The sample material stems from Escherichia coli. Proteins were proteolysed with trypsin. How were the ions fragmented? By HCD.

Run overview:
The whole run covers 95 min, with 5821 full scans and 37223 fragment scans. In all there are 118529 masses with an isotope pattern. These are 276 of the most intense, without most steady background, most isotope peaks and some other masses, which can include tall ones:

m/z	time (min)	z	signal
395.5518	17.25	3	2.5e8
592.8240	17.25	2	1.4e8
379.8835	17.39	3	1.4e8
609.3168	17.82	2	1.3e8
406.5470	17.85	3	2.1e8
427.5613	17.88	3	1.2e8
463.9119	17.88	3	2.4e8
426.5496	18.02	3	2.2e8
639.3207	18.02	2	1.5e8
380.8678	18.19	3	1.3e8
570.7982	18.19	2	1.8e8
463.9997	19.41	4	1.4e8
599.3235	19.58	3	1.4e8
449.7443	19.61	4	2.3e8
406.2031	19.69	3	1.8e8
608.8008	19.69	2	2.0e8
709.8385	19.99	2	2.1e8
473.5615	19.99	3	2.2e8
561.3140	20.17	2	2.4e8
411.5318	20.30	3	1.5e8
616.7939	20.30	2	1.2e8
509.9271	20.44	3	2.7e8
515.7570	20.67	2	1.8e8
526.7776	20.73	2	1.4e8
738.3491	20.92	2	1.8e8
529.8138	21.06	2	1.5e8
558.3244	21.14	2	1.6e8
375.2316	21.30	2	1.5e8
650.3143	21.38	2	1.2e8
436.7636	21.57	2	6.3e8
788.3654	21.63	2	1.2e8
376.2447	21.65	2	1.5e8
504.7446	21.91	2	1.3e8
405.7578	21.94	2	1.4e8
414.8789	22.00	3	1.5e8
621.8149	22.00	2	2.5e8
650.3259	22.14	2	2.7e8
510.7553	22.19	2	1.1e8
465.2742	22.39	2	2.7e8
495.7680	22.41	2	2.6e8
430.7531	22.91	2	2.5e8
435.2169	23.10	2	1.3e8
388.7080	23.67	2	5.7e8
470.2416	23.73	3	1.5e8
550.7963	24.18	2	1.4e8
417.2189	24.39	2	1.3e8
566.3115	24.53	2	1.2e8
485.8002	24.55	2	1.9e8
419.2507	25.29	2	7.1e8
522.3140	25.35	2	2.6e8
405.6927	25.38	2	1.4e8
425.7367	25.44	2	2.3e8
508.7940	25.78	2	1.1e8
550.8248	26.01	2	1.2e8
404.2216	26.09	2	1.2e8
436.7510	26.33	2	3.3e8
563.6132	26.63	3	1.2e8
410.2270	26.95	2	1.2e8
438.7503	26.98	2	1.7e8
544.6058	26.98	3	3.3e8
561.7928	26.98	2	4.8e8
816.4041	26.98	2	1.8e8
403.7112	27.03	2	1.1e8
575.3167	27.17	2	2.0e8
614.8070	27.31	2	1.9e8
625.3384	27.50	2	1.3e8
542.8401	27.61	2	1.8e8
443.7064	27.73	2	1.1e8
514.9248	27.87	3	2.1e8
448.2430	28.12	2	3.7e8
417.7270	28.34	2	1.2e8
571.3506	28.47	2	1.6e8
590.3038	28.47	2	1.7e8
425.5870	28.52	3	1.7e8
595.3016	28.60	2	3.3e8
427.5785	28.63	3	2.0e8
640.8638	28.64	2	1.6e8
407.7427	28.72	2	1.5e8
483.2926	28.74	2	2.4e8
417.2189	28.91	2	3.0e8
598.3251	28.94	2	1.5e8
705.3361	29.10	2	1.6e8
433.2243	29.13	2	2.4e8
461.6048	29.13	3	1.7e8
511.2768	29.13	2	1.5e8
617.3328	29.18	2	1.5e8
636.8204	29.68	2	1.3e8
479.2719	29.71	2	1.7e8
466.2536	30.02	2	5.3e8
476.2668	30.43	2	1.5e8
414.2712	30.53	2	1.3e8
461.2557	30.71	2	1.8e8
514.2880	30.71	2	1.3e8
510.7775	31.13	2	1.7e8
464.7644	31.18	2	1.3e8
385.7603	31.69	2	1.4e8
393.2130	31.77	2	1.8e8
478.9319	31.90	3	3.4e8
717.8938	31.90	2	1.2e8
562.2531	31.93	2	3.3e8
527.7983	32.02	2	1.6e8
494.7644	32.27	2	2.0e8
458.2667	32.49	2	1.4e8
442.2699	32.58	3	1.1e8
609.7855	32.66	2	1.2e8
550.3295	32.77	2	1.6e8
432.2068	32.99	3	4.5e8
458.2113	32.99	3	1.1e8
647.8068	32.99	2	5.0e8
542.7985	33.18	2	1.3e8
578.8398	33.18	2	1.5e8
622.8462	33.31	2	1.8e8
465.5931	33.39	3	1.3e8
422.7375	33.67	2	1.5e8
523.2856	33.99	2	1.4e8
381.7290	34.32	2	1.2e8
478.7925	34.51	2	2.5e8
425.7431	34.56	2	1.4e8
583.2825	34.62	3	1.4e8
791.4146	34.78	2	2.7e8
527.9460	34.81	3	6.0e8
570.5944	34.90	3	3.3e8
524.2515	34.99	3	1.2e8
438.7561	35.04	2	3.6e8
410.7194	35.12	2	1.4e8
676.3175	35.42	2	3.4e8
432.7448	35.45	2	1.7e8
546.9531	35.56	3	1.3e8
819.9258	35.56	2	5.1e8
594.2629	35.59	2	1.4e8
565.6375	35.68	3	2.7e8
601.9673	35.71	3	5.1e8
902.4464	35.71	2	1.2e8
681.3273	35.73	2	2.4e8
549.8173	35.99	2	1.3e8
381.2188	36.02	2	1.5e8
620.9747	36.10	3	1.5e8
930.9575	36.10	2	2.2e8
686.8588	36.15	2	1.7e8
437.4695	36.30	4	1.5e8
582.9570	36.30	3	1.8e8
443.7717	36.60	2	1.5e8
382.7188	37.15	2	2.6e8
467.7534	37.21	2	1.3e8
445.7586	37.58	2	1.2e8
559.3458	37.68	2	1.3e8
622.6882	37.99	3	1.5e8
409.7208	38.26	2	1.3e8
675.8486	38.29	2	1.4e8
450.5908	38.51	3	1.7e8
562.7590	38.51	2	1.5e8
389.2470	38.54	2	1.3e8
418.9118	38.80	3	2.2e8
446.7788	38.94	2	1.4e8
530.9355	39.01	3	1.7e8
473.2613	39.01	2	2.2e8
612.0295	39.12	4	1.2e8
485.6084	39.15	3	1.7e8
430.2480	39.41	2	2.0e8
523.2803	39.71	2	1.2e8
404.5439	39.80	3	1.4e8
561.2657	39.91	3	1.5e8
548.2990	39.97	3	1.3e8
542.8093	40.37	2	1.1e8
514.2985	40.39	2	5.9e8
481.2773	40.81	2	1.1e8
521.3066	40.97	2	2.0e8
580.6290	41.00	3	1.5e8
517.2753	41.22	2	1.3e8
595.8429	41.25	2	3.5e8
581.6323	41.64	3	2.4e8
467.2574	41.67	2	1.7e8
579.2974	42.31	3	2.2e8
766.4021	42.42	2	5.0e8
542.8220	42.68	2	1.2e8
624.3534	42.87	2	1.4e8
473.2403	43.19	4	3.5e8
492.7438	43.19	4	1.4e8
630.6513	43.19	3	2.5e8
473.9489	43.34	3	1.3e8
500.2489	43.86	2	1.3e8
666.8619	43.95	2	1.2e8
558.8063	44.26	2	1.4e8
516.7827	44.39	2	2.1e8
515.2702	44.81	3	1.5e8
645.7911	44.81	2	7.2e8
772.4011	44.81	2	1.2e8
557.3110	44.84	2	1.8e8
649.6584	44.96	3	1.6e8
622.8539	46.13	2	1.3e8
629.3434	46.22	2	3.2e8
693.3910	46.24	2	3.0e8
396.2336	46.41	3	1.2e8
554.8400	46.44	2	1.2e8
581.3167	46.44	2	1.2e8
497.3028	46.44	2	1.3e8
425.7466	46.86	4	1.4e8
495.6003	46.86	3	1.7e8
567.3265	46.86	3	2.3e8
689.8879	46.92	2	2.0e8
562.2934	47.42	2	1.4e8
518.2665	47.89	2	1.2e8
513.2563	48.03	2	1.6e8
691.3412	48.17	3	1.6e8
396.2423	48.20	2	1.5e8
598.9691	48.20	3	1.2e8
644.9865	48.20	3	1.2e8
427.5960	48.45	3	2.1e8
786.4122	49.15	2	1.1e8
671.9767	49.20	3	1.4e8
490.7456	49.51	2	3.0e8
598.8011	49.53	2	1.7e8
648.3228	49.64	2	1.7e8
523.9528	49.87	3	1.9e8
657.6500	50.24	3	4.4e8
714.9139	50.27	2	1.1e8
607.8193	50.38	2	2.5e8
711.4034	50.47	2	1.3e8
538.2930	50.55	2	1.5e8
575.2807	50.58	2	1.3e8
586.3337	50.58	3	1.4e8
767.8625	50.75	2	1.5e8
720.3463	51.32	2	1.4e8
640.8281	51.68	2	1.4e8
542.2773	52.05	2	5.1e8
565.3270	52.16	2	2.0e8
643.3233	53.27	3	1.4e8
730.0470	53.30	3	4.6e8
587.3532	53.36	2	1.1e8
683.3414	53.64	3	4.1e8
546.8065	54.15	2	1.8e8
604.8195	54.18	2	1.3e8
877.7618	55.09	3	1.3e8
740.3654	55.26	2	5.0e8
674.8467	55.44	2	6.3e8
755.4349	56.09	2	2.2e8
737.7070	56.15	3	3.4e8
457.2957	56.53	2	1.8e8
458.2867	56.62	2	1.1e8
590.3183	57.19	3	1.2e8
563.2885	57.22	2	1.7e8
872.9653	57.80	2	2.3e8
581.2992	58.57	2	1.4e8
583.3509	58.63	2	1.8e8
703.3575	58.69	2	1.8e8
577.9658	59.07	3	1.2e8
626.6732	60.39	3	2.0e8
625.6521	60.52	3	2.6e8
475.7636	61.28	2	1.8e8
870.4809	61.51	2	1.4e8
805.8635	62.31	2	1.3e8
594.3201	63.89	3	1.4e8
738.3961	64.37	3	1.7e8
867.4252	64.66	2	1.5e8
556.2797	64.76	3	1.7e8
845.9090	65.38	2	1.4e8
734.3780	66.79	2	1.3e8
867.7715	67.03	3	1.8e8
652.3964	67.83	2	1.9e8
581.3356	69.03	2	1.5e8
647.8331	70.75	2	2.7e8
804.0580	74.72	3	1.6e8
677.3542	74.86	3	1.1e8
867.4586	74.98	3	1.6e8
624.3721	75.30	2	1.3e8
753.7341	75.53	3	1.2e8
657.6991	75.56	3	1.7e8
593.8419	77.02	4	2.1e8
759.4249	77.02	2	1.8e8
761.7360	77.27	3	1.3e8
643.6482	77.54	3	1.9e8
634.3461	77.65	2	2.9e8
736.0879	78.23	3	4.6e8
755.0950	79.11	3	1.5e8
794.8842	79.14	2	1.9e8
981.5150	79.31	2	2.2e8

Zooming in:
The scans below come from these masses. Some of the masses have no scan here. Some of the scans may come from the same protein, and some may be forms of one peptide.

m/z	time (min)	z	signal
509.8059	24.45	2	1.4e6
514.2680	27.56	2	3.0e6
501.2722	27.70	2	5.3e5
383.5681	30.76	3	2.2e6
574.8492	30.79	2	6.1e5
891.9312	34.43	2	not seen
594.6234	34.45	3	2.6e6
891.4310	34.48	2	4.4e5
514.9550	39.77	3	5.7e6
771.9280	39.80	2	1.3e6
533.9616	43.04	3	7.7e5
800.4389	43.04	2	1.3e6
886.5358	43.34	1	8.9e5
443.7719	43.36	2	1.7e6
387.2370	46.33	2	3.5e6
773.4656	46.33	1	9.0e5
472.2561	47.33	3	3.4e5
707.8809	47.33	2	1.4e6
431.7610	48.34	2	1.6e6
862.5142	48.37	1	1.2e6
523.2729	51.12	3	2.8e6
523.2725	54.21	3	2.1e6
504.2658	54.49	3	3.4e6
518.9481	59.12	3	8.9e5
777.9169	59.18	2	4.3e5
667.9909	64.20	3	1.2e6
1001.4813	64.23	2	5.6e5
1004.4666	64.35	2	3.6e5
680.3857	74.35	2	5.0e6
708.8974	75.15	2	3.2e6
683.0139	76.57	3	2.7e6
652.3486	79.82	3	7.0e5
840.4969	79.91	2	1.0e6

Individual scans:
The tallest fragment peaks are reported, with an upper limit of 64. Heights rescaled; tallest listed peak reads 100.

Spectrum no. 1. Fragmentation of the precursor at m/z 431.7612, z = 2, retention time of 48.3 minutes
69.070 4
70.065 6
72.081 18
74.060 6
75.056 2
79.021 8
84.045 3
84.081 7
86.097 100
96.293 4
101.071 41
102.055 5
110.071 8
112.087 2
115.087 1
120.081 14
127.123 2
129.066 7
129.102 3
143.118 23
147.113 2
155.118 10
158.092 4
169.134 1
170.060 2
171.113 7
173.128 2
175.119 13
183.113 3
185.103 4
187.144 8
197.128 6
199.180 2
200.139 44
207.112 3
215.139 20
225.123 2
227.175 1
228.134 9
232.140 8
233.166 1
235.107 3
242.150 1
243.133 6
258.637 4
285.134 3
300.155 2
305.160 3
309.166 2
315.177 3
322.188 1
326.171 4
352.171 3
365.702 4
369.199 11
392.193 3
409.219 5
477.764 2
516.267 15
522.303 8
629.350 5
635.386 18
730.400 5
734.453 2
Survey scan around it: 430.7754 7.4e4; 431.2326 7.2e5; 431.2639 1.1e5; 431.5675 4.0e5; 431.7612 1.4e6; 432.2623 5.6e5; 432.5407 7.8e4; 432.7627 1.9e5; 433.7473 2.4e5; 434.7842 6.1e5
First choice: [Carbamidomethyl]-AVLLSFR (probable)
Protein: 2,3,4,5-tetrahydropyridine-2,6-dicarboxylate N-succinyltransferase (dapD, Q8X8Y7)
Assignments:
* 72.081 = Imm-V
* 86.097 = Imm-L/I
* 101.071 = a1
* 112.087 = Imm-R-17
* 120.081 = Imm-F
* 129.066 = b1
* 158.092 = y1-17
* 175.119 = y1
* 199.180 = internal LL-28
* 200.139 = a2
* 207.112 = internal SF-28
* 227.175 = internal LL
* 228.134 = b2
* 235.107 = internal SF
* 305.160 = y2-17
* 322.188 = y2
* 392.193 = y3-17
* 409.219 = y3
* 522.303 = y4
* 635.386 = y5
* 734.453 = y6

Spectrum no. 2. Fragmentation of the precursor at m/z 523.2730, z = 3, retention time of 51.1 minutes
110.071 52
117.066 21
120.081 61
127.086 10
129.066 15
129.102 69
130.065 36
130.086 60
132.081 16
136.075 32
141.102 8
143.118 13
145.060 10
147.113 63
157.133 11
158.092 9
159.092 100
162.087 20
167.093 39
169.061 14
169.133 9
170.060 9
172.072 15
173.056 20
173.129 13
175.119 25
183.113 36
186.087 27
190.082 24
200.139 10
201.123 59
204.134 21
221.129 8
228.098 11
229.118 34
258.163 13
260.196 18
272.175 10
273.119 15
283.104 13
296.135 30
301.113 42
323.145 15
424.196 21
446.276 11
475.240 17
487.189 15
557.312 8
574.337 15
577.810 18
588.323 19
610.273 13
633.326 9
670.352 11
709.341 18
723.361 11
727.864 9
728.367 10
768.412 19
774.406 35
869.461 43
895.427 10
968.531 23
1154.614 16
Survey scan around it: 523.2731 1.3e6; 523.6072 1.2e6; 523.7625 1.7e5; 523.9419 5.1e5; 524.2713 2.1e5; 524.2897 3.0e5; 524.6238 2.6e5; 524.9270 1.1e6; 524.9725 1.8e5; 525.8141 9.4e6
First choice: IDGQWVTH[Carbamidomethyl]QWLK (probable)
Protein: 2,3,4,5-tetrahydropyridine-2,6-dicarboxylate N-succinyltransferase (dapD, Q8X8Y7)
Assignments:
* 110.071 = Imm-H
* 129.102 = y1-18
* 130.086 = y1-17
* 147.113 = y1
* 159.092 = Imm-W
* 201.123 = a2
* 229.118 = b2
* 260.196 = y2
* 301.113 = internal DGQ
* 424.196 = internal TH[Carbamidomethyl]Q
* 446.276 = y3
* 557.312 = y4-17
* 574.337 = y4
* 577.810 = y8^2
* 610.273 = internal TH[Carbamidomethyl]QW
* 633.326 = y9-17^2
* 670.352 = y10^2
* 727.864 = y11^2
* 728.367 = y11^2 13C
* 768.412 = y5
* 869.461 = y6
* 968.531 = y7
* 1154.614 = y8

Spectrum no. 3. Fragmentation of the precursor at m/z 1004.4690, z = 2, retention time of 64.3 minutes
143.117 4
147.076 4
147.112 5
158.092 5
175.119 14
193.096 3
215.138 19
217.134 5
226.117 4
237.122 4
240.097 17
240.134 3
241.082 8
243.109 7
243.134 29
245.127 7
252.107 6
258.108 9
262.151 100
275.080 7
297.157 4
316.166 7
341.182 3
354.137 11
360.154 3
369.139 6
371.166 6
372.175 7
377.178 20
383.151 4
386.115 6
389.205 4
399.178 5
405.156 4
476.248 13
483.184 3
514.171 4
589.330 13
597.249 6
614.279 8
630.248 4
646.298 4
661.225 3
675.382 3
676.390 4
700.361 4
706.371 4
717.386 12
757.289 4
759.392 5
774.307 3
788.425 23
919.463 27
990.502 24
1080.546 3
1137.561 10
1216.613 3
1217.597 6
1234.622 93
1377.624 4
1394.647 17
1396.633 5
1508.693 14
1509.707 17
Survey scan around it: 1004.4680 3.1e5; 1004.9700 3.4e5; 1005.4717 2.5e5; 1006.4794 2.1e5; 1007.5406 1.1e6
First choice: LEEQNC[Carbamidomethyl]PFAMAQIVDSR (confident)
Protein: Uncharacterized protein YqeB (yqeB, Q46808)
Assignments:
* 158.092 = y1-17
* 175.119 = y1
* 215.138 = a2
* 240.097 = internal EQ-18
* 243.109 = internal QN
* 243.134 = b2
* 245.127 = y2-17
* 258.108 = internal EQ
* 262.151 = y2
* 275.080 = internal NC[Carbamidomethyl]
* 316.166 = internal PFA
* 360.154 = y3-17
* 372.175 = b3
* 377.178 = y3
* 405.156 = internal C[Carbamidomethyl]PF
* 476.248 = y4
* 589.330 = y5
* 597.249 = b5-17
* 614.279 = b5
* 646.298 = internal PFAMAQ
* 700.361 = y6-17
* 717.386 = y6
* 757.289 = b6-17
* 774.307 = b6
* 788.425 = y7
* 919.463 = y8
* 990.502 = y9
* 1137.561 = y10
* 1216.613 = y11-18
* 1217.597 = y11-17
* 1234.622 = y11
* 1377.624 = y12-17
* 1394.647 = y12
* 1508.693 = y13
* 1509.707 = y13 13C

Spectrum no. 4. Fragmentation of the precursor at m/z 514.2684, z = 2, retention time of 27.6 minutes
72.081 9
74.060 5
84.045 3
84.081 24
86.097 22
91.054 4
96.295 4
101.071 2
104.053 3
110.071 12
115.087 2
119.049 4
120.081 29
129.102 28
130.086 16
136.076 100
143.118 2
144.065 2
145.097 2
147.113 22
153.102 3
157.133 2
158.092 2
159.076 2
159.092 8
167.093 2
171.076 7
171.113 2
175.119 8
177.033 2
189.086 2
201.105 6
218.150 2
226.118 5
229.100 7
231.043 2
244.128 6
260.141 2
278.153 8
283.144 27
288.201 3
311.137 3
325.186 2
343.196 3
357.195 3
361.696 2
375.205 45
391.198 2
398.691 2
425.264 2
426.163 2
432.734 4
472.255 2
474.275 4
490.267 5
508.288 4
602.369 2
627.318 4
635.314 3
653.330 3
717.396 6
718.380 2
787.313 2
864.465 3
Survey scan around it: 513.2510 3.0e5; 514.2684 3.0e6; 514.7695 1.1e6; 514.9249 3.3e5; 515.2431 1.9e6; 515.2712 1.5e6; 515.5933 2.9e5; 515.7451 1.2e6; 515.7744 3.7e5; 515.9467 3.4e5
First choice: YFDKVPMK (confident)
Protein: 2,3,4,5-tetrahydropyridine-2,6-dicarboxylate N-succinyltransferase (dapD, Q8X8Y7)
Assignments:
* 72.081 = Imm-V
* 84.081 = Imm-K-17
* 104.053 = Imm-M
* 120.081 = Imm-F
* 129.102 = y1-18
* 130.086 = y1-17
* 136.076 = Imm-Y
* 147.113 = y1
* 201.105 = internal PM-28
* 229.100 = internal PM
* 244.128 = internal DK
* 260.141 = y2-18
* 278.153 = y2
* 283.144 = a2
* 311.137 = b2
* 343.196 = internal DKV
* 357.195 = y3-18
* 375.205 = y3
* 391.198 = internal FDK
* 426.163 = b3
* 432.734 = y7^2
* 474.275 = y4
* 490.267 = internal FDKV
* 602.369 = y5
* 635.314 = b5-18
* 653.330 = b5
* 717.396 = y6
* 864.465 = y7

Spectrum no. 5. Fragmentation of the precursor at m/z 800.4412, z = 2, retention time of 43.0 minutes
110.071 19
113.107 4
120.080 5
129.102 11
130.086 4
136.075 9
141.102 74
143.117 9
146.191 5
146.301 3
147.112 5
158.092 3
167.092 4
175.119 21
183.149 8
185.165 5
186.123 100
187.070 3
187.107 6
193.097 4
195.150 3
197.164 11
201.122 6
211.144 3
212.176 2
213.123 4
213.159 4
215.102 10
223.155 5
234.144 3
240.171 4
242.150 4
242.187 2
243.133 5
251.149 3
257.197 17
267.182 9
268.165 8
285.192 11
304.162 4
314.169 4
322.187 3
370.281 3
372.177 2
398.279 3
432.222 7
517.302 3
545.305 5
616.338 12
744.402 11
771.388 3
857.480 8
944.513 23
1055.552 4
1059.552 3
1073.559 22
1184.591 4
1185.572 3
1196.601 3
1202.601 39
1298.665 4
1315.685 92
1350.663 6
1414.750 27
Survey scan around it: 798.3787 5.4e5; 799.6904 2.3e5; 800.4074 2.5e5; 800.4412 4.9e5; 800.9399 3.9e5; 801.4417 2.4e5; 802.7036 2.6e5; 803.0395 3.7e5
First choice: [Carbamidomethyl]-KVIEESLQALQER (probable)
Protein: Uncharacterized protein YqeB (yqeB, Q46808)
Assignments:
* 158.092 = y1-17
* 175.119 = y1
* 185.165 = internal VI-28
* 186.123 = b1
* 201.122 = internal SL
* 213.159 = internal VI
* 242.150 = internal LQ
* 243.133 = internal IE
* 257.197 = a2
* 267.182 = b2-18
* 268.165 = b2-17
* 285.192 = b2
* 304.162 = y2
* 370.281 = a3
* 372.177 = internal IEE
* 398.279 = b3
* 432.222 = y3
* 545.305 = y4
* 616.338 = y5
* 744.402 = y6
* 857.480 = y7
* 944.513 = y8
* 1055.552 = y9-18
* 1073.559 = y9
* 1184.591 = y10-18
* 1185.572 = y10-17
* 1202.601 = y10
* 1298.665 = y11-17
* 1315.685 = y11
* 1414.750 = y12

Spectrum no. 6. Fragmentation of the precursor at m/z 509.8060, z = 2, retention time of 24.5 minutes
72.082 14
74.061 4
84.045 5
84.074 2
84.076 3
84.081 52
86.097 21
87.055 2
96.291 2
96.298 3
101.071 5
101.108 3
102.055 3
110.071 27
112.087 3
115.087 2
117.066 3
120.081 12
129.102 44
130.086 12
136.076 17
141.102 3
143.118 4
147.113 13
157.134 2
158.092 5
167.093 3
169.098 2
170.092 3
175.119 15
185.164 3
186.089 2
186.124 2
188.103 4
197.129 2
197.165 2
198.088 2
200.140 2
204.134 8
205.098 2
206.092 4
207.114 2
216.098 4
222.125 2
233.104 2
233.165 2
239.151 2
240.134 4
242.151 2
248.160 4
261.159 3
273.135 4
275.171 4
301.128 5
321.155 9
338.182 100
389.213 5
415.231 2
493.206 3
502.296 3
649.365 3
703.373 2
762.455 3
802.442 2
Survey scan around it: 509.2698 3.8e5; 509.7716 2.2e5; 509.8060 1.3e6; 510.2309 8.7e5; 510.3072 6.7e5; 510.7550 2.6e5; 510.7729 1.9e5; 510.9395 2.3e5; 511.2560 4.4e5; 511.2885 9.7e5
First choice: KQLFLNAGK (confident)
Protein: Dihydroxy-acid dehydratase (ilvD, P05791)
Assignments:
* 84.045 = Imm-Q-17
* 84.081 = Imm-K-17
* 86.097 = Imm-L/I
* 87.055 = Imm-N
* 101.071 = Imm-Q
* 101.108 = a1
* 120.081 = Imm-F
* 129.102 = y1-18
* 130.086 = y1-17
* 147.113 = y1
* 186.124 = y2-18
* 204.134 = y2
* 239.151 = b2-18
* 240.134 = b2-17
* 275.171 = y3
* 389.213 = y4
* 502.296 = y5
* 649.365 = y6
* 762.455 = y7

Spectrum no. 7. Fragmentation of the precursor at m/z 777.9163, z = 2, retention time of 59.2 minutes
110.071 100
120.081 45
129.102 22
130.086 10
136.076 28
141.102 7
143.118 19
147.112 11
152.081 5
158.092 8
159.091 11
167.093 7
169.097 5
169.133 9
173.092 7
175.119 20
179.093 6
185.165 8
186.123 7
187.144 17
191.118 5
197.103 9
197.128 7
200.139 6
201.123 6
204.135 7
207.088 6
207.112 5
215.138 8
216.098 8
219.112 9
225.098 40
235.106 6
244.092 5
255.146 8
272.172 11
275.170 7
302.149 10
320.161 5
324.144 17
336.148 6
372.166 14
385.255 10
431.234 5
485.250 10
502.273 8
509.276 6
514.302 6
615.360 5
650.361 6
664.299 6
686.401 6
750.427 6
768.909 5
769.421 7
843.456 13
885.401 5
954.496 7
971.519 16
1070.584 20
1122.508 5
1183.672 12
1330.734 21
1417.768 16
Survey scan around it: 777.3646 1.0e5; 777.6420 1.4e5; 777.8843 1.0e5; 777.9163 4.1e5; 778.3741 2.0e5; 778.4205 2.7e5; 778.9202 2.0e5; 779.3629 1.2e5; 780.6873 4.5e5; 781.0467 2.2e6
First choice: HSFLVQSLEELPR (confident)
Protein: Putative acetolactate synthase isozyme 2 large subunit (ilvG, P0DP89)
Assignments:
* 110.071 = Imm-H
* 120.081 = Imm-F
* 158.092 = y1-17
* 175.119 = y1
* 197.103 = a2
* 201.123 = internal SL
* 207.088 = b2-18
* 207.112 = internal SF-28
* 216.098 = internal QS
* 225.098 = b2
* 235.106 = internal SF
* 255.146 = y2-17
* 272.172 = y2
* 372.166 = b3
* 385.255 = y3
* 485.250 = b4
* 514.302 = y4
* 768.909 = p-18^2
* 843.456 = y7
* 954.496 = y8-17
* 971.519 = y8
* 1070.584 = y9
* 1183.672 = y10
* 1330.734 = y11
* 1417.768 = y12

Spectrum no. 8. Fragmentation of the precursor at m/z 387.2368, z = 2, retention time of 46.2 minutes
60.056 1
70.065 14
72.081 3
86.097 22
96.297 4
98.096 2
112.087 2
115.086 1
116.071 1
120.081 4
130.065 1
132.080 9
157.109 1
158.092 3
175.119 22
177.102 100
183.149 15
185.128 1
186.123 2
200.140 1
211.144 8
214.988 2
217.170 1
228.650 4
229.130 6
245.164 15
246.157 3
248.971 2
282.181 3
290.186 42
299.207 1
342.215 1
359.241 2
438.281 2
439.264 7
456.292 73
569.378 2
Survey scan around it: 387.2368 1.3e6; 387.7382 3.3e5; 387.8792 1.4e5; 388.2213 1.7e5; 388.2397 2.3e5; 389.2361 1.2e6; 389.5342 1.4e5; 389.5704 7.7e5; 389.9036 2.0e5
First choice: LPGFIAR (probable)
Protein: Type I restriction enzyme EcoKI endonuclease subunit (hsdR, P08956)
Assignments:
* 70.065 = Imm-P
* 86.097 = Imm-L/I
* 112.087 = Imm-R-17
* 120.081 = Imm-F
* 157.109 = y1-18
* 158.092 = y1-17
* 175.119 = y1
* 183.149 = a2
* 211.144 = b2
* 229.130 = y2-17
* 246.157 = y2
* 342.215 = y3-17
* 359.241 = y3

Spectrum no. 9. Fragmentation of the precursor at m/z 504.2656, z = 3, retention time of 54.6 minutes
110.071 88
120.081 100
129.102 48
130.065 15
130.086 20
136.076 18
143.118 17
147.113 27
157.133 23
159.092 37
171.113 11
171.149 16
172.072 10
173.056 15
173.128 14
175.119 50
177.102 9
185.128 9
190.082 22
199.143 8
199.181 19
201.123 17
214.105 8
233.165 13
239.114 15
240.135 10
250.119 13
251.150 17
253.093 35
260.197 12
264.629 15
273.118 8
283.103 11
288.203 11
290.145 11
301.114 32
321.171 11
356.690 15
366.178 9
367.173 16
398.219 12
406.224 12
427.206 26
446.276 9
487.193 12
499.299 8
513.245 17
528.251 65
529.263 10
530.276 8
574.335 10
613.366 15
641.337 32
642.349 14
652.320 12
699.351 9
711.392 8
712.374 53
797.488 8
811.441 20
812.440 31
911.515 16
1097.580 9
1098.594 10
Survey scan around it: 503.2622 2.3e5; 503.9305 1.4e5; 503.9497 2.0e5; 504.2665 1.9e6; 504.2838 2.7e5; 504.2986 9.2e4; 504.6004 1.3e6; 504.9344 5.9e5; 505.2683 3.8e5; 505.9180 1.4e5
Compared with scan 2, this peptide measures about 57.02 Da lighter. Shared peaks include scan 2's y1, y2, y3 and y4. Moved by the same mass: scan 2's y5 to 711.392, y6 to 812.440, y7 to 911.515, y8 to 1097.580.
First choice: IDGQWVTHQWLK (confident)
Protein: 2,3,4,5-tetrahydropyridine-2,6-dicarboxylate N-succinyltransferase (dapD, Q8X8Y7)
Assignments:
* 110.071 = Imm-H
* 129.102 = y1-18
* 130.086 = y1-17
* 147.113 = y1
* 159.092 = Imm-W
* 201.123 = a2
* 260.197 = y2
* 301.114 = internal DGQ
* 367.173 = internal THQ
* 446.276 = y3
* 487.193 = internal DGQW
* 574.335 = y4
* 699.351 = b6
* 711.392 = y5
* 812.440 = y6
* 911.515 = y7
* 1097.580 = y8

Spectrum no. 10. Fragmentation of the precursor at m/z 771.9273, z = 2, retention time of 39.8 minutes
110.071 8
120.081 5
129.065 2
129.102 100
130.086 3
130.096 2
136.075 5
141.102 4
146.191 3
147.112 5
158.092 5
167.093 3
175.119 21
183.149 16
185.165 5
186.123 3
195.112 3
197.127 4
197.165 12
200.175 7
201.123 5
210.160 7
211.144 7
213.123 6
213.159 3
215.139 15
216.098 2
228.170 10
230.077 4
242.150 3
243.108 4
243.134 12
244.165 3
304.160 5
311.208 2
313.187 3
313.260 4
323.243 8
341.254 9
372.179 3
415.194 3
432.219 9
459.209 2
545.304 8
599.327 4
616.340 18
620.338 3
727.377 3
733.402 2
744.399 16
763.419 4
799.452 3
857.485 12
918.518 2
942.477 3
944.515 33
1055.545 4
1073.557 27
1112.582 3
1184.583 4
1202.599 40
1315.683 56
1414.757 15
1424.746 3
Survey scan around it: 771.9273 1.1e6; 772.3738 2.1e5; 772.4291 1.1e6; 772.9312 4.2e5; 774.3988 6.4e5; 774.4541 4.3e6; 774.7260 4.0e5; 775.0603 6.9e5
Relative to scan 5, this peptide measures about 57.03 Da lighter. Recurring here: scan 5's y5, y6, y7, y8, y9, y10, y11 and y12. Shifted by that mass: scan 5's b2 to 228.170, b3 to 341.254.
First choice: KVIEESLQALQER (confident)
Protein: Uncharacterized protein YqeB (yqeB, Q46808)
Assignments:
* 158.092 = y1-17
* 175.119 = y1
* 185.165 = internal VI-28
* 200.175 = a2
* 201.123 = internal SL
* 210.160 = b2-18
* 211.144 = b2-17
* 213.159 = internal VI
* 215.139 = internal IE-28
* 228.170 = b2
* 242.150 = internal LQ
* 243.134 = internal IE
* 304.160 = y2
* 313.187 = internal LQA
* 313.260 = a3
* 323.243 = b3-18
* 341.254 = b3
* 372.179 = internal IEE
* 415.194 = y3-17
* 432.219 = y3
* 459.209 = internal IEES
* 545.304 = y4
* 616.340 = y5
* 727.377 = y6-17
* 744.399 = y6
* 763.419 = p-17^2
* 799.452 = b7
* 857.485 = y7
* 944.515 = y8
* 1055.545 = y9-18
* 1073.557 = y9
* 1184.583 = y10-18
* 1202.599 = y10
* 1315.683 = y11
* 1414.757 = y12

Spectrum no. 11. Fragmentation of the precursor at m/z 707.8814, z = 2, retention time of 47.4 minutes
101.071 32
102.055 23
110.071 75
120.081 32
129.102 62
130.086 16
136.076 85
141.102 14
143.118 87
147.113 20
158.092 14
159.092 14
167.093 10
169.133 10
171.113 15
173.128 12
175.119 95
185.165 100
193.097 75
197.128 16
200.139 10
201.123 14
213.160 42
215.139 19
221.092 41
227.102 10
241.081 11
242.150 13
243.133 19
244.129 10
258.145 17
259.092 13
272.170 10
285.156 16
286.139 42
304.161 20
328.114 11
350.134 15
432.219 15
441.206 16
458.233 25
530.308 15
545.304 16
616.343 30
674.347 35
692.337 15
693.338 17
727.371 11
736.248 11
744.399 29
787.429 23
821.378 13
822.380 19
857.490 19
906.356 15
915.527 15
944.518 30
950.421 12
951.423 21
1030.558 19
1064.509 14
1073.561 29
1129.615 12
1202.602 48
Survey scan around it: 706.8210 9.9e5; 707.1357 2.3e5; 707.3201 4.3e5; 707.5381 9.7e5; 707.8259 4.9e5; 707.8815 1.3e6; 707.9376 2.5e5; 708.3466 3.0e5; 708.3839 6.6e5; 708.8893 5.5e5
Relative to scan 10, this peptide measures about 128.09 Da lighter. Shared peaks include scan 10's y3, y4, y5, y6, y7, y8, y9 and y10. Shifted by that mass: scan 10's b3 to 213.160 (b2 here).
First choice: VIEESLQALQER (confident)
Protein: Uncharacterized protein YqeB (yqeB, Q46808)
Assignments:
* 101.071 = Imm-Q
* 102.055 = Imm-E
* 158.092 = y1-17
* 175.119 = y1
* 185.165 = a2
* 213.160 = b2
* 304.161 = y2
* 432.219 = y3
* 545.304 = y4
* 616.343 = y5
* 727.371 = y6-17
* 744.399 = y6
* 857.490 = y7
* 944.518 = y8
* 1073.561 = y9
* 1202.602 = y10

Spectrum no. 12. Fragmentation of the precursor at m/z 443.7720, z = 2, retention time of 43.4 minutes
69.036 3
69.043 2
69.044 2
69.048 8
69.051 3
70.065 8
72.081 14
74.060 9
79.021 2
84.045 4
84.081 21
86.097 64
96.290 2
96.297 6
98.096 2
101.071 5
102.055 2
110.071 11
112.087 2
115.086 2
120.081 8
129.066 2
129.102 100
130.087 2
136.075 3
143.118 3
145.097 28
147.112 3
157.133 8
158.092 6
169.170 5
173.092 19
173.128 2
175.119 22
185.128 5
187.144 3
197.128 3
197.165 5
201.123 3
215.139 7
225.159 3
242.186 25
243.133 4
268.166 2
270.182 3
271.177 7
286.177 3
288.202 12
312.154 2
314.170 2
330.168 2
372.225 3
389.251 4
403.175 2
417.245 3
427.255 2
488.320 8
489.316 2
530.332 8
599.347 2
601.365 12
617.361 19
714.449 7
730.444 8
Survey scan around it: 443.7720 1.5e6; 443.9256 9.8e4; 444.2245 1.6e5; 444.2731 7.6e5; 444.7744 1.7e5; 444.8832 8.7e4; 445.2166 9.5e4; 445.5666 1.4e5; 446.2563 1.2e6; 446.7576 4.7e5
First choice: TALAIELR (confident)
Protein: tRNA dimethylallyltransferase (miaA, Q8XDN3)
Assignments:
* 74.060 = a1
* 84.045 = Imm-E-18
* 86.097 = Imm-L/I
* 102.055 = Imm-E
* 112.087 = Imm-R-17
* 145.097 = a2
* 158.092 = y1-17
* 173.092 = b2
* 175.119 = y1
* 268.166 = b3-18
* 271.177 = y2-17
* 286.177 = b3
* 288.202 = y2
* 314.170 = internal AIE
* 417.245 = y3
* 427.255 = internal LAIE
* 530.332 = y4
* 601.365 = y5
* 714.449 = y6

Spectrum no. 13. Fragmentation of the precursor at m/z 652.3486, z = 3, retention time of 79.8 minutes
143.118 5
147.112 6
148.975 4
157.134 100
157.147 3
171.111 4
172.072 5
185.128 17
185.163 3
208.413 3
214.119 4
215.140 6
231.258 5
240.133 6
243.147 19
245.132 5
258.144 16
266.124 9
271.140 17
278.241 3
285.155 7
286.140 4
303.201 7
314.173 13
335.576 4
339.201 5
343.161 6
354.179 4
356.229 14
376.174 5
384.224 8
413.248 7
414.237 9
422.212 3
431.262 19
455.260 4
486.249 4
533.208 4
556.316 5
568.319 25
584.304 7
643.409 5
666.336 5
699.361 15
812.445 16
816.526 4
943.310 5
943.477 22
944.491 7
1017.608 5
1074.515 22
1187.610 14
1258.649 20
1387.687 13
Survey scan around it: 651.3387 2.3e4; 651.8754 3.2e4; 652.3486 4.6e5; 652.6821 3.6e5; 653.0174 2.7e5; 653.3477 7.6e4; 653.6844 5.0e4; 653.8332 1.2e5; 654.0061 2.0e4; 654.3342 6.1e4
First choice: AIGGGVLEALMMLMHQGVK (confident)
Protein: Uncharacterized protein YqeB (yqeB, Q46808)
Assignments:
* 143.118 = internal IG-28
* 147.112 = y1
* 157.134 = a2
* 171.111 = internal IG
* 172.072 = internal GGG
* 185.128 = b2
* 214.119 = internal GGV
* 245.132 = internal LM
* 266.124 = internal HQ
* 271.140 = internal GGGV
* 285.155 = internal QGV
* 303.201 = y3
* 314.173 = internal LEA
* 376.174 = internal LMM
* 413.248 = y4-18
* 414.237 = y4-17
* 422.212 = internal HQGV
* 431.262 = y4
* 455.260 = b6
* 568.319 = y5
* 699.361 = y6
* 812.445 = y7
* 943.477 = y8
* 1074.515 = y9
* 1187.610 = y10
* 1258.649 = y11
* 1387.687 = y12

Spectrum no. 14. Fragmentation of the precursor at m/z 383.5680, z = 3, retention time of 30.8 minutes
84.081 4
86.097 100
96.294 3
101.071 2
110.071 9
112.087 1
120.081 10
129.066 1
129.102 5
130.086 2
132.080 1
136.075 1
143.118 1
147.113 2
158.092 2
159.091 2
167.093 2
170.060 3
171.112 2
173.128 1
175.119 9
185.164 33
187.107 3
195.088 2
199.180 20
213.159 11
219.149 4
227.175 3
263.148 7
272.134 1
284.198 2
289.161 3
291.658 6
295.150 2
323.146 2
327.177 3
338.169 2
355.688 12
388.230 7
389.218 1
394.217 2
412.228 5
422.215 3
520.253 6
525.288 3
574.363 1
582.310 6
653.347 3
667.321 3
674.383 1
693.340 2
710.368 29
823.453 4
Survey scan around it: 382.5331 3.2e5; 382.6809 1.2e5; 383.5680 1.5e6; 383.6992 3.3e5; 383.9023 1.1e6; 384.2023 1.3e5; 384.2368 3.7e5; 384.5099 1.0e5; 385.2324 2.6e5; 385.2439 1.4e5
First choice: LVLIGAGHVNR (confident)
Protein: Uncharacterized protein YqeB (yqeB, Q46808)
Assignments:
* 86.097 = Imm-L/I
* 101.071 = internal GA-28
* 110.071 = Imm-H
* 112.087 = Imm-R-17
* 129.066 = internal GA
* 143.118 = internal IG-28
* 158.092 = y1-17
* 167.093 = internal GH-28
* 171.112 = internal IG
* 175.119 = y1
* 185.164 = a2
* 195.088 = internal GH
* 199.180 = internal LI-28
* 213.159 = b2
* 227.175 = internal LI
* 263.148 = y4^2
* 272.134 = y2-17
* 284.198 = internal LIG
* 289.161 = y2
* 291.658 = y5^2
* 323.146 = internal GAGH
* 327.177 = y6^2
* 355.688 = y7^2
* 388.230 = y3
* 412.228 = y8^2
* 525.288 = y4
* 582.310 = y5
* 653.347 = y6
* 693.340 = y7-17
* 710.368 = y7
* 823.453 = y8

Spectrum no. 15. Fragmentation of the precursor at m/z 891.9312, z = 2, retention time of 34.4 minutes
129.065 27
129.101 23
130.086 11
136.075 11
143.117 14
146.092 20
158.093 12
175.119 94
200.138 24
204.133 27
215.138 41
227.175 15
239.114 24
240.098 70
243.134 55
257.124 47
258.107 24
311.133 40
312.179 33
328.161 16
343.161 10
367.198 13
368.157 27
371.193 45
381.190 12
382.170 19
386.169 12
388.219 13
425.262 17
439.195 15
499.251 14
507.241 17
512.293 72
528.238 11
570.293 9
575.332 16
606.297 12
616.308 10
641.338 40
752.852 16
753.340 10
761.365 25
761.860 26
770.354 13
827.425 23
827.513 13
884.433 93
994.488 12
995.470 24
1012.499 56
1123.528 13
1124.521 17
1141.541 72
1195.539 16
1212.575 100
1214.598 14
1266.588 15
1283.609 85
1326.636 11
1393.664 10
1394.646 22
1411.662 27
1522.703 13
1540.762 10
First choice: IEQQAAEQGWESLHR selected as M+1 (confident)
Protein: tRNA dimethylallyltransferase (miaA, Q8XDN3)
Assignments:
* 158.093 = y1-17
* 175.119 = y1
* 215.138 = a2
* 240.098 = internal EQ-18
* 243.134 = b2
* 257.124 = internal QQ
* 258.107 = internal EQ
* 312.179 = y2
* 328.161 = internal QQA
* 368.157 = internal EQQ-18
* 371.193 = b3
* 386.169 = internal EQQ
* 425.262 = y3
* 499.251 = b4
* 512.293 = y4
* 570.293 = b5
* 753.340 = b7-17
* 761.365 = y13-18^2
* 761.860 = y13-17^2
* 770.354 = b7
* 827.425 = y6
* 884.433 = y7
* 994.488 = y8-18
* 995.470 = y8-17
* 1012.499 = y8
* 1123.528 = b10-18
* 1141.541 = b10
* 1195.539 = y10-17
* 1212.575 = y10
* 1266.588 = y11-17
* 1283.609 = y11
* 1393.664 = y12-18
* 1394.646 = y12-17
* 1411.662 = y12
* 1522.703 = y13-17

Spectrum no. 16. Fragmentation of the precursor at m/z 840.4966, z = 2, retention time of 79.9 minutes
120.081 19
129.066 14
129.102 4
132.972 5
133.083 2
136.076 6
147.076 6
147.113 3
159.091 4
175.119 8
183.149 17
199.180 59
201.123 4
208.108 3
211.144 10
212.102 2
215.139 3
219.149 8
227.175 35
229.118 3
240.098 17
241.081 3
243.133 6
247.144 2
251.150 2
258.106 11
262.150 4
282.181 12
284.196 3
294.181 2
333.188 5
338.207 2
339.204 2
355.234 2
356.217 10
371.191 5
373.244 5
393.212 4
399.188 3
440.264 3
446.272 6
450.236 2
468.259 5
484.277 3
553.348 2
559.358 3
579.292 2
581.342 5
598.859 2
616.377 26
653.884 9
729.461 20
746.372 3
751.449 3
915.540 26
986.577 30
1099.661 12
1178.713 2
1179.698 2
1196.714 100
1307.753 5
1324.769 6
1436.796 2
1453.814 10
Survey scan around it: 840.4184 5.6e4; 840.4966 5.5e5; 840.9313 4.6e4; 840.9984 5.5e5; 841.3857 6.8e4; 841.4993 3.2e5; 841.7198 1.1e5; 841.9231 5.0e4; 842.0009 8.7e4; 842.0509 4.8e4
First choice: LIEQPIAWLGLLASR (confident)
Protein: Uncharacterized protein YqeB (yqeB, Q46808)
Assignments:
* 159.091 = Imm-W
* 175.119 = y1
* 183.149 = internal PI-28
* 199.180 = a2
* 211.144 = internal PI
* 215.139 = internal IE-28
* 227.175 = b2
* 240.098 = internal EQ-18
* 243.133 = internal IE
* 258.106 = internal EQ
* 262.150 = y2
* 282.181 = internal PIA
* 284.196 = internal LGL
* 333.188 = y3
* 338.207 = b3-18
* 339.204 = internal QPI
* 355.234 = internal GLLA
* 356.217 = b3
* 371.191 = internal IEQ
* 446.272 = y4
* 468.259 = internal PIAW
* 484.277 = b4
* 559.358 = y5
* 581.342 = internal PIAWL
* 598.859 = y11^2
* 616.377 = y6
* 653.884 = y12-18^2
* 729.461 = y7
* 915.540 = y8
* 986.577 = y9
* 1099.661 = y10
* 1178.713 = y11-18
* 1179.698 = y11-17
* 1196.714 = y11
* 1307.753 = y12-17
* 1324.769 = y12
* 1436.796 = y13-17
* 1453.814 = y13

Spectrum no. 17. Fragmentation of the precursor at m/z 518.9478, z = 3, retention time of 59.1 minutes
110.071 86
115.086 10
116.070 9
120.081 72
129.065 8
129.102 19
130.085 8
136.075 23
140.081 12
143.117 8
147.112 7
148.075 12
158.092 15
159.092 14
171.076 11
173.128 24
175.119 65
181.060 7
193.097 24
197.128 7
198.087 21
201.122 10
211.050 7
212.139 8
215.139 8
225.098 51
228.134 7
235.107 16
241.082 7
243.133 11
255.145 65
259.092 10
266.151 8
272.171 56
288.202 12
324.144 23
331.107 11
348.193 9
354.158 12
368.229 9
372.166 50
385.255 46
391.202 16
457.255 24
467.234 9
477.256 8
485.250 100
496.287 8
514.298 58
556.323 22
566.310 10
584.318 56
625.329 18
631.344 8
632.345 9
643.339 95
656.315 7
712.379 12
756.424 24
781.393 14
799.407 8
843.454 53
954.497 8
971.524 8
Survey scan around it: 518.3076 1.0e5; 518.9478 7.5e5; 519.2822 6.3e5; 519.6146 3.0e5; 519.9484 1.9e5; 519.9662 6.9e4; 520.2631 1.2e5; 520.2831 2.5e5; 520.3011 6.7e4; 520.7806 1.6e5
Same neutral mass as scan 7, in a different charge state and at about the same time. The peaks in common include that scan's b3, b4, y1, y2, y3, y4, y7 and y8.
First choice: HSFLVQSLEELPR (confident)
Protein: Putative acetolactate synthase isozyme 2 large subunit (ilvG, P0DP89)
Assignments:
* 110.071 = Imm-H
* 120.081 = Imm-F
* 158.092 = y1-17
* 173.128 = internal SL-28
* 175.119 = y1
* 201.122 = internal SL
* 215.139 = internal LE-28
* 225.098 = b2
* 228.134 = internal VQ
* 235.107 = internal SF
* 241.082 = internal EE-18
* 243.133 = internal LE
* 255.145 = y2-17
* 259.092 = internal EE
* 272.171 = y2
* 348.193 = internal SFL
* 354.158 = b3-18
* 368.229 = y3-17
* 372.166 = b3
* 385.255 = y3
* 391.202 = b7-18^2
* 457.255 = a4
* 477.256 = y8-18^2
* 485.250 = b4
* 496.287 = y4-18
* 514.298 = y4
* 556.323 = a5
* 566.310 = b5-18
* 584.318 = b5
* 625.329 = y5-18
* 643.339 = y5
* 712.379 = b6
* 756.424 = y6
* 781.393 = b7-18
* 799.407 = b7
* 843.454 = y7
* 971.524 = y8

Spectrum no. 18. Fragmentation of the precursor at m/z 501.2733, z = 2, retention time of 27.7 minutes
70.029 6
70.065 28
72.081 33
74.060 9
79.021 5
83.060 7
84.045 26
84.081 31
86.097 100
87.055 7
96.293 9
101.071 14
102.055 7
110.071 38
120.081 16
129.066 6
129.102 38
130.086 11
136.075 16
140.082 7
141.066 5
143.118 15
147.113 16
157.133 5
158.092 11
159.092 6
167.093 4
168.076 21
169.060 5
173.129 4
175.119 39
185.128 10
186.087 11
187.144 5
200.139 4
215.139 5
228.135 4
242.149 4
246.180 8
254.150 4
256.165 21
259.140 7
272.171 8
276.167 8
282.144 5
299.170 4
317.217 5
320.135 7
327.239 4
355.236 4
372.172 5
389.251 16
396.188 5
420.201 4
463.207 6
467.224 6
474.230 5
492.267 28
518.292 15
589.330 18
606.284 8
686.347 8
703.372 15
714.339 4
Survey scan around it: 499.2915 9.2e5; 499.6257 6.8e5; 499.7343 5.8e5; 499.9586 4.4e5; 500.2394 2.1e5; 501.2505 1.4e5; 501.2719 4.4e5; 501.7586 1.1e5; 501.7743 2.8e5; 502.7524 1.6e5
First choice: QGLNAELTR (confident)
Protein: High frequency lysogenization protein HflD (hflD, Q8X736)
Assignments:
* 74.060 = Imm-T
* 84.045 = Imm-E-18
* 86.097 = Imm-L/I
* 87.055 = Imm-N
* 101.071 = a1
* 102.055 = Imm-E
* 158.092 = a2
* 168.076 = b2-18
* 169.060 = b2-17
* 175.119 = y1
* 186.087 = b2
* 187.144 = internal LT-28
* 200.139 = internal LN-28
* 215.139 = internal LT
* 228.135 = internal LN
* 259.140 = y2-17
* 276.167 = y2
* 282.144 = b3-17
* 299.170 = b3
* 389.251 = y3
* 396.188 = b4-17
* 467.224 = b5-17
* 492.267 = p-18^2
* 518.292 = y4
* 589.330 = y5
* 686.347 = y6-17
* 703.372 = y6

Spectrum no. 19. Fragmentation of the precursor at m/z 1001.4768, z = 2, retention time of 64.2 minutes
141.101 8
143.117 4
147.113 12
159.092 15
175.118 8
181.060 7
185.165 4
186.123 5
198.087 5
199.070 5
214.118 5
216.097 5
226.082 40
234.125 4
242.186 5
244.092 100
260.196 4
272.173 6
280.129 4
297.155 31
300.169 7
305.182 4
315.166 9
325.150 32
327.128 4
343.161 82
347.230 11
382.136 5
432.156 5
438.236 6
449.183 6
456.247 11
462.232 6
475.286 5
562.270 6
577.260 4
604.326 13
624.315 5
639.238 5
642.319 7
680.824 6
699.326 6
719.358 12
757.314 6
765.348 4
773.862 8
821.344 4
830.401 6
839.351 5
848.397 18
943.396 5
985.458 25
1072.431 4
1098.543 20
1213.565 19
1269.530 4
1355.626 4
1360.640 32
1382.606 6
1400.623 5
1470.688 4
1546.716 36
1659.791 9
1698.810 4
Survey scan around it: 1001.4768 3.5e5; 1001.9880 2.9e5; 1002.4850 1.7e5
First choice: ENVIWFDLHEDEQSLK (confident)
Protein: Polyamine export protein (paeA, P0AE47)
Assignments:
* 147.113 = y1
* 159.092 = Imm-W
* 186.123 = internal NV-28
* 214.118 = internal NV
* 216.097 = a2
* 226.082 = b2-18
* 242.186 = y2-18
* 244.092 = b2
* 260.196 = y2
* 300.169 = internal IW
* 315.166 = a3
* 325.150 = b3-18
* 343.161 = b3
* 347.230 = y3
* 382.136 = internal HED
* 438.236 = b4-18
* 449.183 = internal WFD
* 456.247 = b4
* 475.286 = y4
* 604.326 = y5
* 624.315 = b5-18
* 642.319 = b5
* 680.824 = y11^2
* 719.358 = y6
* 765.348 = y12-17^2
* 773.862 = y12^2
* 830.401 = y13^2
* 848.397 = y7
* 985.458 = y8
* 1098.543 = y9
* 1213.565 = y10
* 1360.640 = y11
* 1546.716 = y12
* 1659.791 = y13

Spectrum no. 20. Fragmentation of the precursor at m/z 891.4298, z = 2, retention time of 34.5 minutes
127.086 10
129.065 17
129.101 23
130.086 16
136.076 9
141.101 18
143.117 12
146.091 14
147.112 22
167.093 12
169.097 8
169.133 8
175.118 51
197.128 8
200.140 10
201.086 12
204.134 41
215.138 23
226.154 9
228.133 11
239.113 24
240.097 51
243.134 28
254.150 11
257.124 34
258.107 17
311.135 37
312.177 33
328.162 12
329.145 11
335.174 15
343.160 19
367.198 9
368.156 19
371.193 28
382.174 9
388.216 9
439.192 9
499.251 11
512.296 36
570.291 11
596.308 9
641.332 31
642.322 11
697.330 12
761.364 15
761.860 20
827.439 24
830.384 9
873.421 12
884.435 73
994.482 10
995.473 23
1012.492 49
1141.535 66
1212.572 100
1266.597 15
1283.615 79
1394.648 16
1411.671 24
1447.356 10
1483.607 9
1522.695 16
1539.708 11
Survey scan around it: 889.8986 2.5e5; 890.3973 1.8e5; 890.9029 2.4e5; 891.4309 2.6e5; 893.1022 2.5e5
First choice: IEQQAAEQGWESLHR (confident)
Protein: tRNA dimethylallyltransferase (miaA, Q8XDN3)
Assignments:
* 175.118 = y1
* 201.086 = internal AE
* 215.138 = a2
* 240.097 = internal EQ-18
* 243.134 = b2
* 257.124 = internal QQ
* 258.107 = internal EQ
* 311.135 = internal AEQ-18
* 312.177 = y2
* 328.162 = internal QQA
* 329.145 = internal AEQ
* 371.193 = b3
* 499.251 = b4
* 512.296 = y4
* 570.291 = b5
* 641.332 = b6
* 697.330 = y12-18^2
* 761.364 = y13-18^2
* 761.860 = y13-17^2
* 884.435 = y7
* 994.482 = y8-18
* 995.473 = y8-17
* 1012.492 = y8
* 1141.535 = b10
* 1212.572 = y10
* 1266.597 = y11-17
* 1283.615 = y11
* 1394.648 = y12-17
* 1411.671 = y12
* 1522.695 = y13-17

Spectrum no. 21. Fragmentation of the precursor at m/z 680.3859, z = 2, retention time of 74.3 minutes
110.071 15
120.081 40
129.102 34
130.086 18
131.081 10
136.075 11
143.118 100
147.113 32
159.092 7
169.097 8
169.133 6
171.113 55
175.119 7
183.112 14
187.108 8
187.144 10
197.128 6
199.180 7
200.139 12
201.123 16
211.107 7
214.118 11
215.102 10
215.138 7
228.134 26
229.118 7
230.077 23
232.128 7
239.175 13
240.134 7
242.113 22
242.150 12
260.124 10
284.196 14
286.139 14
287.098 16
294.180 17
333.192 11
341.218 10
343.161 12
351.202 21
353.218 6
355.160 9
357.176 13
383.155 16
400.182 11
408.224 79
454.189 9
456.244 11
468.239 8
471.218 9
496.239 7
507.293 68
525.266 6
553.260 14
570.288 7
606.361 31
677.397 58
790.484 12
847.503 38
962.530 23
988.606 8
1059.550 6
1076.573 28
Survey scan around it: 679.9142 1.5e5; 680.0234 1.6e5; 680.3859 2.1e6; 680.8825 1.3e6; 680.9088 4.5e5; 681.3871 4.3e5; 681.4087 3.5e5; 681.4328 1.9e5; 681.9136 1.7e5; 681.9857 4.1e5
First choice: GLLNDGLAVVGGFK (confident)
Protein: Uncharacterized protein YqeB (yqeB, Q46808)
Assignments:
* 120.081 = Imm-F
* 129.102 = y1-18
* 130.086 = y1-17
* 143.118 = a2
* 147.113 = y1
* 171.113 = b2
* 200.139 = internal LN-28
* 214.118 = internal VGG
* 228.134 = internal LN
* 230.077 = internal ND
* 242.150 = internal GLA
* 284.196 = b3
* 286.139 = internal DGL
* 287.098 = internal NDG
* 294.180 = y2
* 333.192 = y3-18
* 341.218 = internal LLN
* 343.161 = internal LND
* 351.202 = y3
* 357.176 = internal DGLA
* 400.182 = internal LNDG
* 408.224 = y4
* 456.244 = internal LLND
* 496.239 = b5-17
* 507.293 = y5
* 553.260 = b6-17
* 570.288 = b6
* 606.361 = y6
* 677.397 = y7
* 790.484 = y8
* 847.503 = y9
* 962.530 = y10
* 1059.550 = y11-17
* 1076.573 = y11

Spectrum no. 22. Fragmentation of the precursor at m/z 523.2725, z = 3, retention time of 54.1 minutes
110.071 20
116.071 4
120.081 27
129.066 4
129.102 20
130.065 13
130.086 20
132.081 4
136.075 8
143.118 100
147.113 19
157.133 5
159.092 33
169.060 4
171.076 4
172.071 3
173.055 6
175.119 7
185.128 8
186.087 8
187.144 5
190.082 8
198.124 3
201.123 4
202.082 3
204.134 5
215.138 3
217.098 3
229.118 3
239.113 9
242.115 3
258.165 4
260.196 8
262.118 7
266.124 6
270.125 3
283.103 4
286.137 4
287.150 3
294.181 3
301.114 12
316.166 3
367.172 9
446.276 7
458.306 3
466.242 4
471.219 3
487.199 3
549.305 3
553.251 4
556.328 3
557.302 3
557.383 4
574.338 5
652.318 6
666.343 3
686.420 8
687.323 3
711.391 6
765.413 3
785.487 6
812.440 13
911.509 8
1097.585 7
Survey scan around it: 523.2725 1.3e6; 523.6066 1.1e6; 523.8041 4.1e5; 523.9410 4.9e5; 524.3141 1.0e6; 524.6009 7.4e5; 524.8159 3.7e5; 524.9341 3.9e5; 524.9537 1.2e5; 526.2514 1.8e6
The same precursor as scan 2, but 3 min later. A modification may sit on another residue here, which would move the fragments between the two sites. Shared peaks include scan 2's y1, y2, y3 and y4.
First choice: [Carbamidomethyl]-IDGQWVTHQWLK (likely)
Protein: 2,3,4,5-tetrahydropyridine-2,6-dicarboxylate N-succinyltransferase (dapD, Q8X8Y7), if the peptide is right
Assignments:
* 110.071 = Imm-H
* 129.102 = y1-18
* 130.086 = y1-17
* 143.118 = a1
* 147.113 = y1
* 159.092 = Imm-W
* 173.055 = internal DG
* 186.087 = internal GQ
* 201.123 = internal VT
* 239.113 = internal TH
* 260.196 = y2
* 266.124 = internal HQ
* 286.137 = b2
* 301.114 = internal DGQ
* 367.172 = internal THQ
* 446.276 = y3
* 466.242 = internal VTHQ
* 471.219 = b4
* 553.251 = b9-17^2
* 557.302 = y4-17
* 574.338 = y4
* 711.391 = y5
* 812.440 = y6
* 911.509 = y7
* 1097.585 = y8

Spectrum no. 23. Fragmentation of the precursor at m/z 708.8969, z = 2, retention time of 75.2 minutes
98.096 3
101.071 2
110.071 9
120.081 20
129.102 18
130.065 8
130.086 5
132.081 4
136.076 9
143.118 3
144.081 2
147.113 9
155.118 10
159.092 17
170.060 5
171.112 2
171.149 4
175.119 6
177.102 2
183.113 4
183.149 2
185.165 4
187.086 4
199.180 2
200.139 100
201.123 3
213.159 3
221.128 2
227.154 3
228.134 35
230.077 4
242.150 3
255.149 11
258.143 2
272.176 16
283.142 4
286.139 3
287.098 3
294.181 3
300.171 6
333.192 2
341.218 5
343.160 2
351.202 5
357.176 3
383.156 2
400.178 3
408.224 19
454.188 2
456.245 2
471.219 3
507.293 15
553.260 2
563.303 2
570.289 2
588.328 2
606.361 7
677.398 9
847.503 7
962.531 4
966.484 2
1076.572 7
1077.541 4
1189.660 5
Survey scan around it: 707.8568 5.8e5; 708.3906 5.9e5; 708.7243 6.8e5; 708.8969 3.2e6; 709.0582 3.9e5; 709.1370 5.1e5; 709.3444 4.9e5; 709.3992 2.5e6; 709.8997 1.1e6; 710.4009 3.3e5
Against scan 21, the neutral mass is about 57.02 Da heavier. The peaks in common include that scan's y3, y4, y5, y6, y7, y9, y10 and y11. Shifted by that mass: scan 21's b2 to 228.134, b3 to 341.218.
First choice: [Carbamidomethyl]-GLLNDGLAVVGGFK (likely)
Protein: Uncharacterized protein YqeB (yqeB, Q46808), if the peptide is right
Assignments:
* 120.081 = Imm-F
* 129.102 = y1-18
* 130.086 = y1-17
* 143.118 = internal GL-28
* 147.113 = y1
* 171.112 = internal GL
* 200.139 = a2
* 228.134 = b2
* 230.077 = internal ND
* 242.150 = internal GLA
* 286.139 = internal DGL
* 287.098 = internal NDG
* 294.181 = y2
* 333.192 = y3-18
* 341.218 = b3
* 343.160 = internal LND
* 351.202 = y3
* 357.176 = internal DGLA
* 408.224 = y4
* 456.245 = internal LLND
* 507.293 = y5
* 553.260 = b5-17
* 570.289 = b5
* 606.361 = y6
* 677.398 = y7
* 847.503 = y9
* 962.531 = y10
* 1076.572 = y11
* 1189.660 = y12

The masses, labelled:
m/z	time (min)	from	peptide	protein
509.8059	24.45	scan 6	KQLFLNAGK	ilvD
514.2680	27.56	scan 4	YFDKVPMK	dapD
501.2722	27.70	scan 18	QGLNAELTR	hflD
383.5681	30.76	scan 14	LVLIGAGHVNR	yqeB
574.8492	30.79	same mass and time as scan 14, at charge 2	LVLIGAGHVNR	yqeB
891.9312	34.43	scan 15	IEQQAAEQGWESLHR selected as M+1	miaA
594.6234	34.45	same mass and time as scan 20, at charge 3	IEQQAAEQGWESLHR	miaA
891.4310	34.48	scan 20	IEQQAAEQGWESLHR	miaA
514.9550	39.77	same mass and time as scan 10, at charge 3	KVIEESLQALQER	yqeB
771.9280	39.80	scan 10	KVIEESLQALQER	yqeB
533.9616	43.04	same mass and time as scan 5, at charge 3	[Carbamidomethyl]-KVIEESLQALQER	yqeB
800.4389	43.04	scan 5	[Carbamidomethyl]-KVIEESLQALQER	yqeB
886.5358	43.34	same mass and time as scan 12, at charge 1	TALAIELR	miaA
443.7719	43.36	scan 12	TALAIELR	miaA
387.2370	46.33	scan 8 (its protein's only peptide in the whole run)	LPGFIAR	hsdR (rests on one peptide)
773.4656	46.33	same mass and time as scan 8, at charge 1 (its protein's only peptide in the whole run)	LPGFIAR	hsdR (rests on one peptide)
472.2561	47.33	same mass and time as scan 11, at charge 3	VIEESLQALQER	yqeB
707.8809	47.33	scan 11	VIEESLQALQER	yqeB
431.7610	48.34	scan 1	[Carbamidomethyl]-AVLLSFR	dapD
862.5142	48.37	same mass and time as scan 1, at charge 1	[Carbamidomethyl]-AVLLSFR	dapD
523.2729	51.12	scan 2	IDGQWVTH[Carbamidomethyl]QWLK	dapD
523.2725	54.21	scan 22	[Carbamidomethyl]-IDGQWVTHQWLK (uncertain)	dapD, if the peptide is right
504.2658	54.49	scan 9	IDGQWVTHQWLK	dapD
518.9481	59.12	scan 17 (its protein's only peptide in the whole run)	HSFLVQSLEELPR	ilvG (rests on one peptide)
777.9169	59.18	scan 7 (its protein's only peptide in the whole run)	HSFLVQSLEELPR	ilvG (rests on one peptide)
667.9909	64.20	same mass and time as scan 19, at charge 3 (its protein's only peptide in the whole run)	ENVIWFDLHEDEQSLK	paeA (rests on one peptide)
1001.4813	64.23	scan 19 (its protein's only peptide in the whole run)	ENVIWFDLHEDEQSLK	paeA (rests on one peptide)
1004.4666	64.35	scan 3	LEEQNC[Carbamidomethyl]PFAMAQIVDSR	yqeB
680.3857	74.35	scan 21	GLLNDGLAVVGGFK	yqeB
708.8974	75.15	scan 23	[Carbamidomethyl]-GLLNDGLAVVGGFK (uncertain)	yqeB, if the peptide is right
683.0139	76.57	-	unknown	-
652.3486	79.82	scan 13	AIGGGVLEALMMLMHQGVK	yqeB
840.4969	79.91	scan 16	LIEQPIAWLGLLASR	yqeB

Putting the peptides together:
- Scans 1, 2, 4 and 9: 3 peptides of 2,3,4,5-tetrahydropyridine-2,6-dicarboxylate N-succinyltransferase (dapD, Q8X8Y7). These scans cover residues 49-60, 62-68 and 82-89 of its 274 residues. Scan 22 may belong here too.
- Scans 3, 5, 10, 11, 13, 14, 16 and 21: 7 peptides of Uncharacterized protein YqeB (yqeB, Q46808). These scans cover residues 10-26, 56-68, 106-116, 186-200, 479-492 and 514-532 of its 541 residues. Scan 23 may belong here too.
- Scans 12, 15 and 20: 2 peptides of tRNA dimethylallyltransferase (miaA, Q8XDN3). These scans cover residues 24-31 and 133-147 of its 316 residues.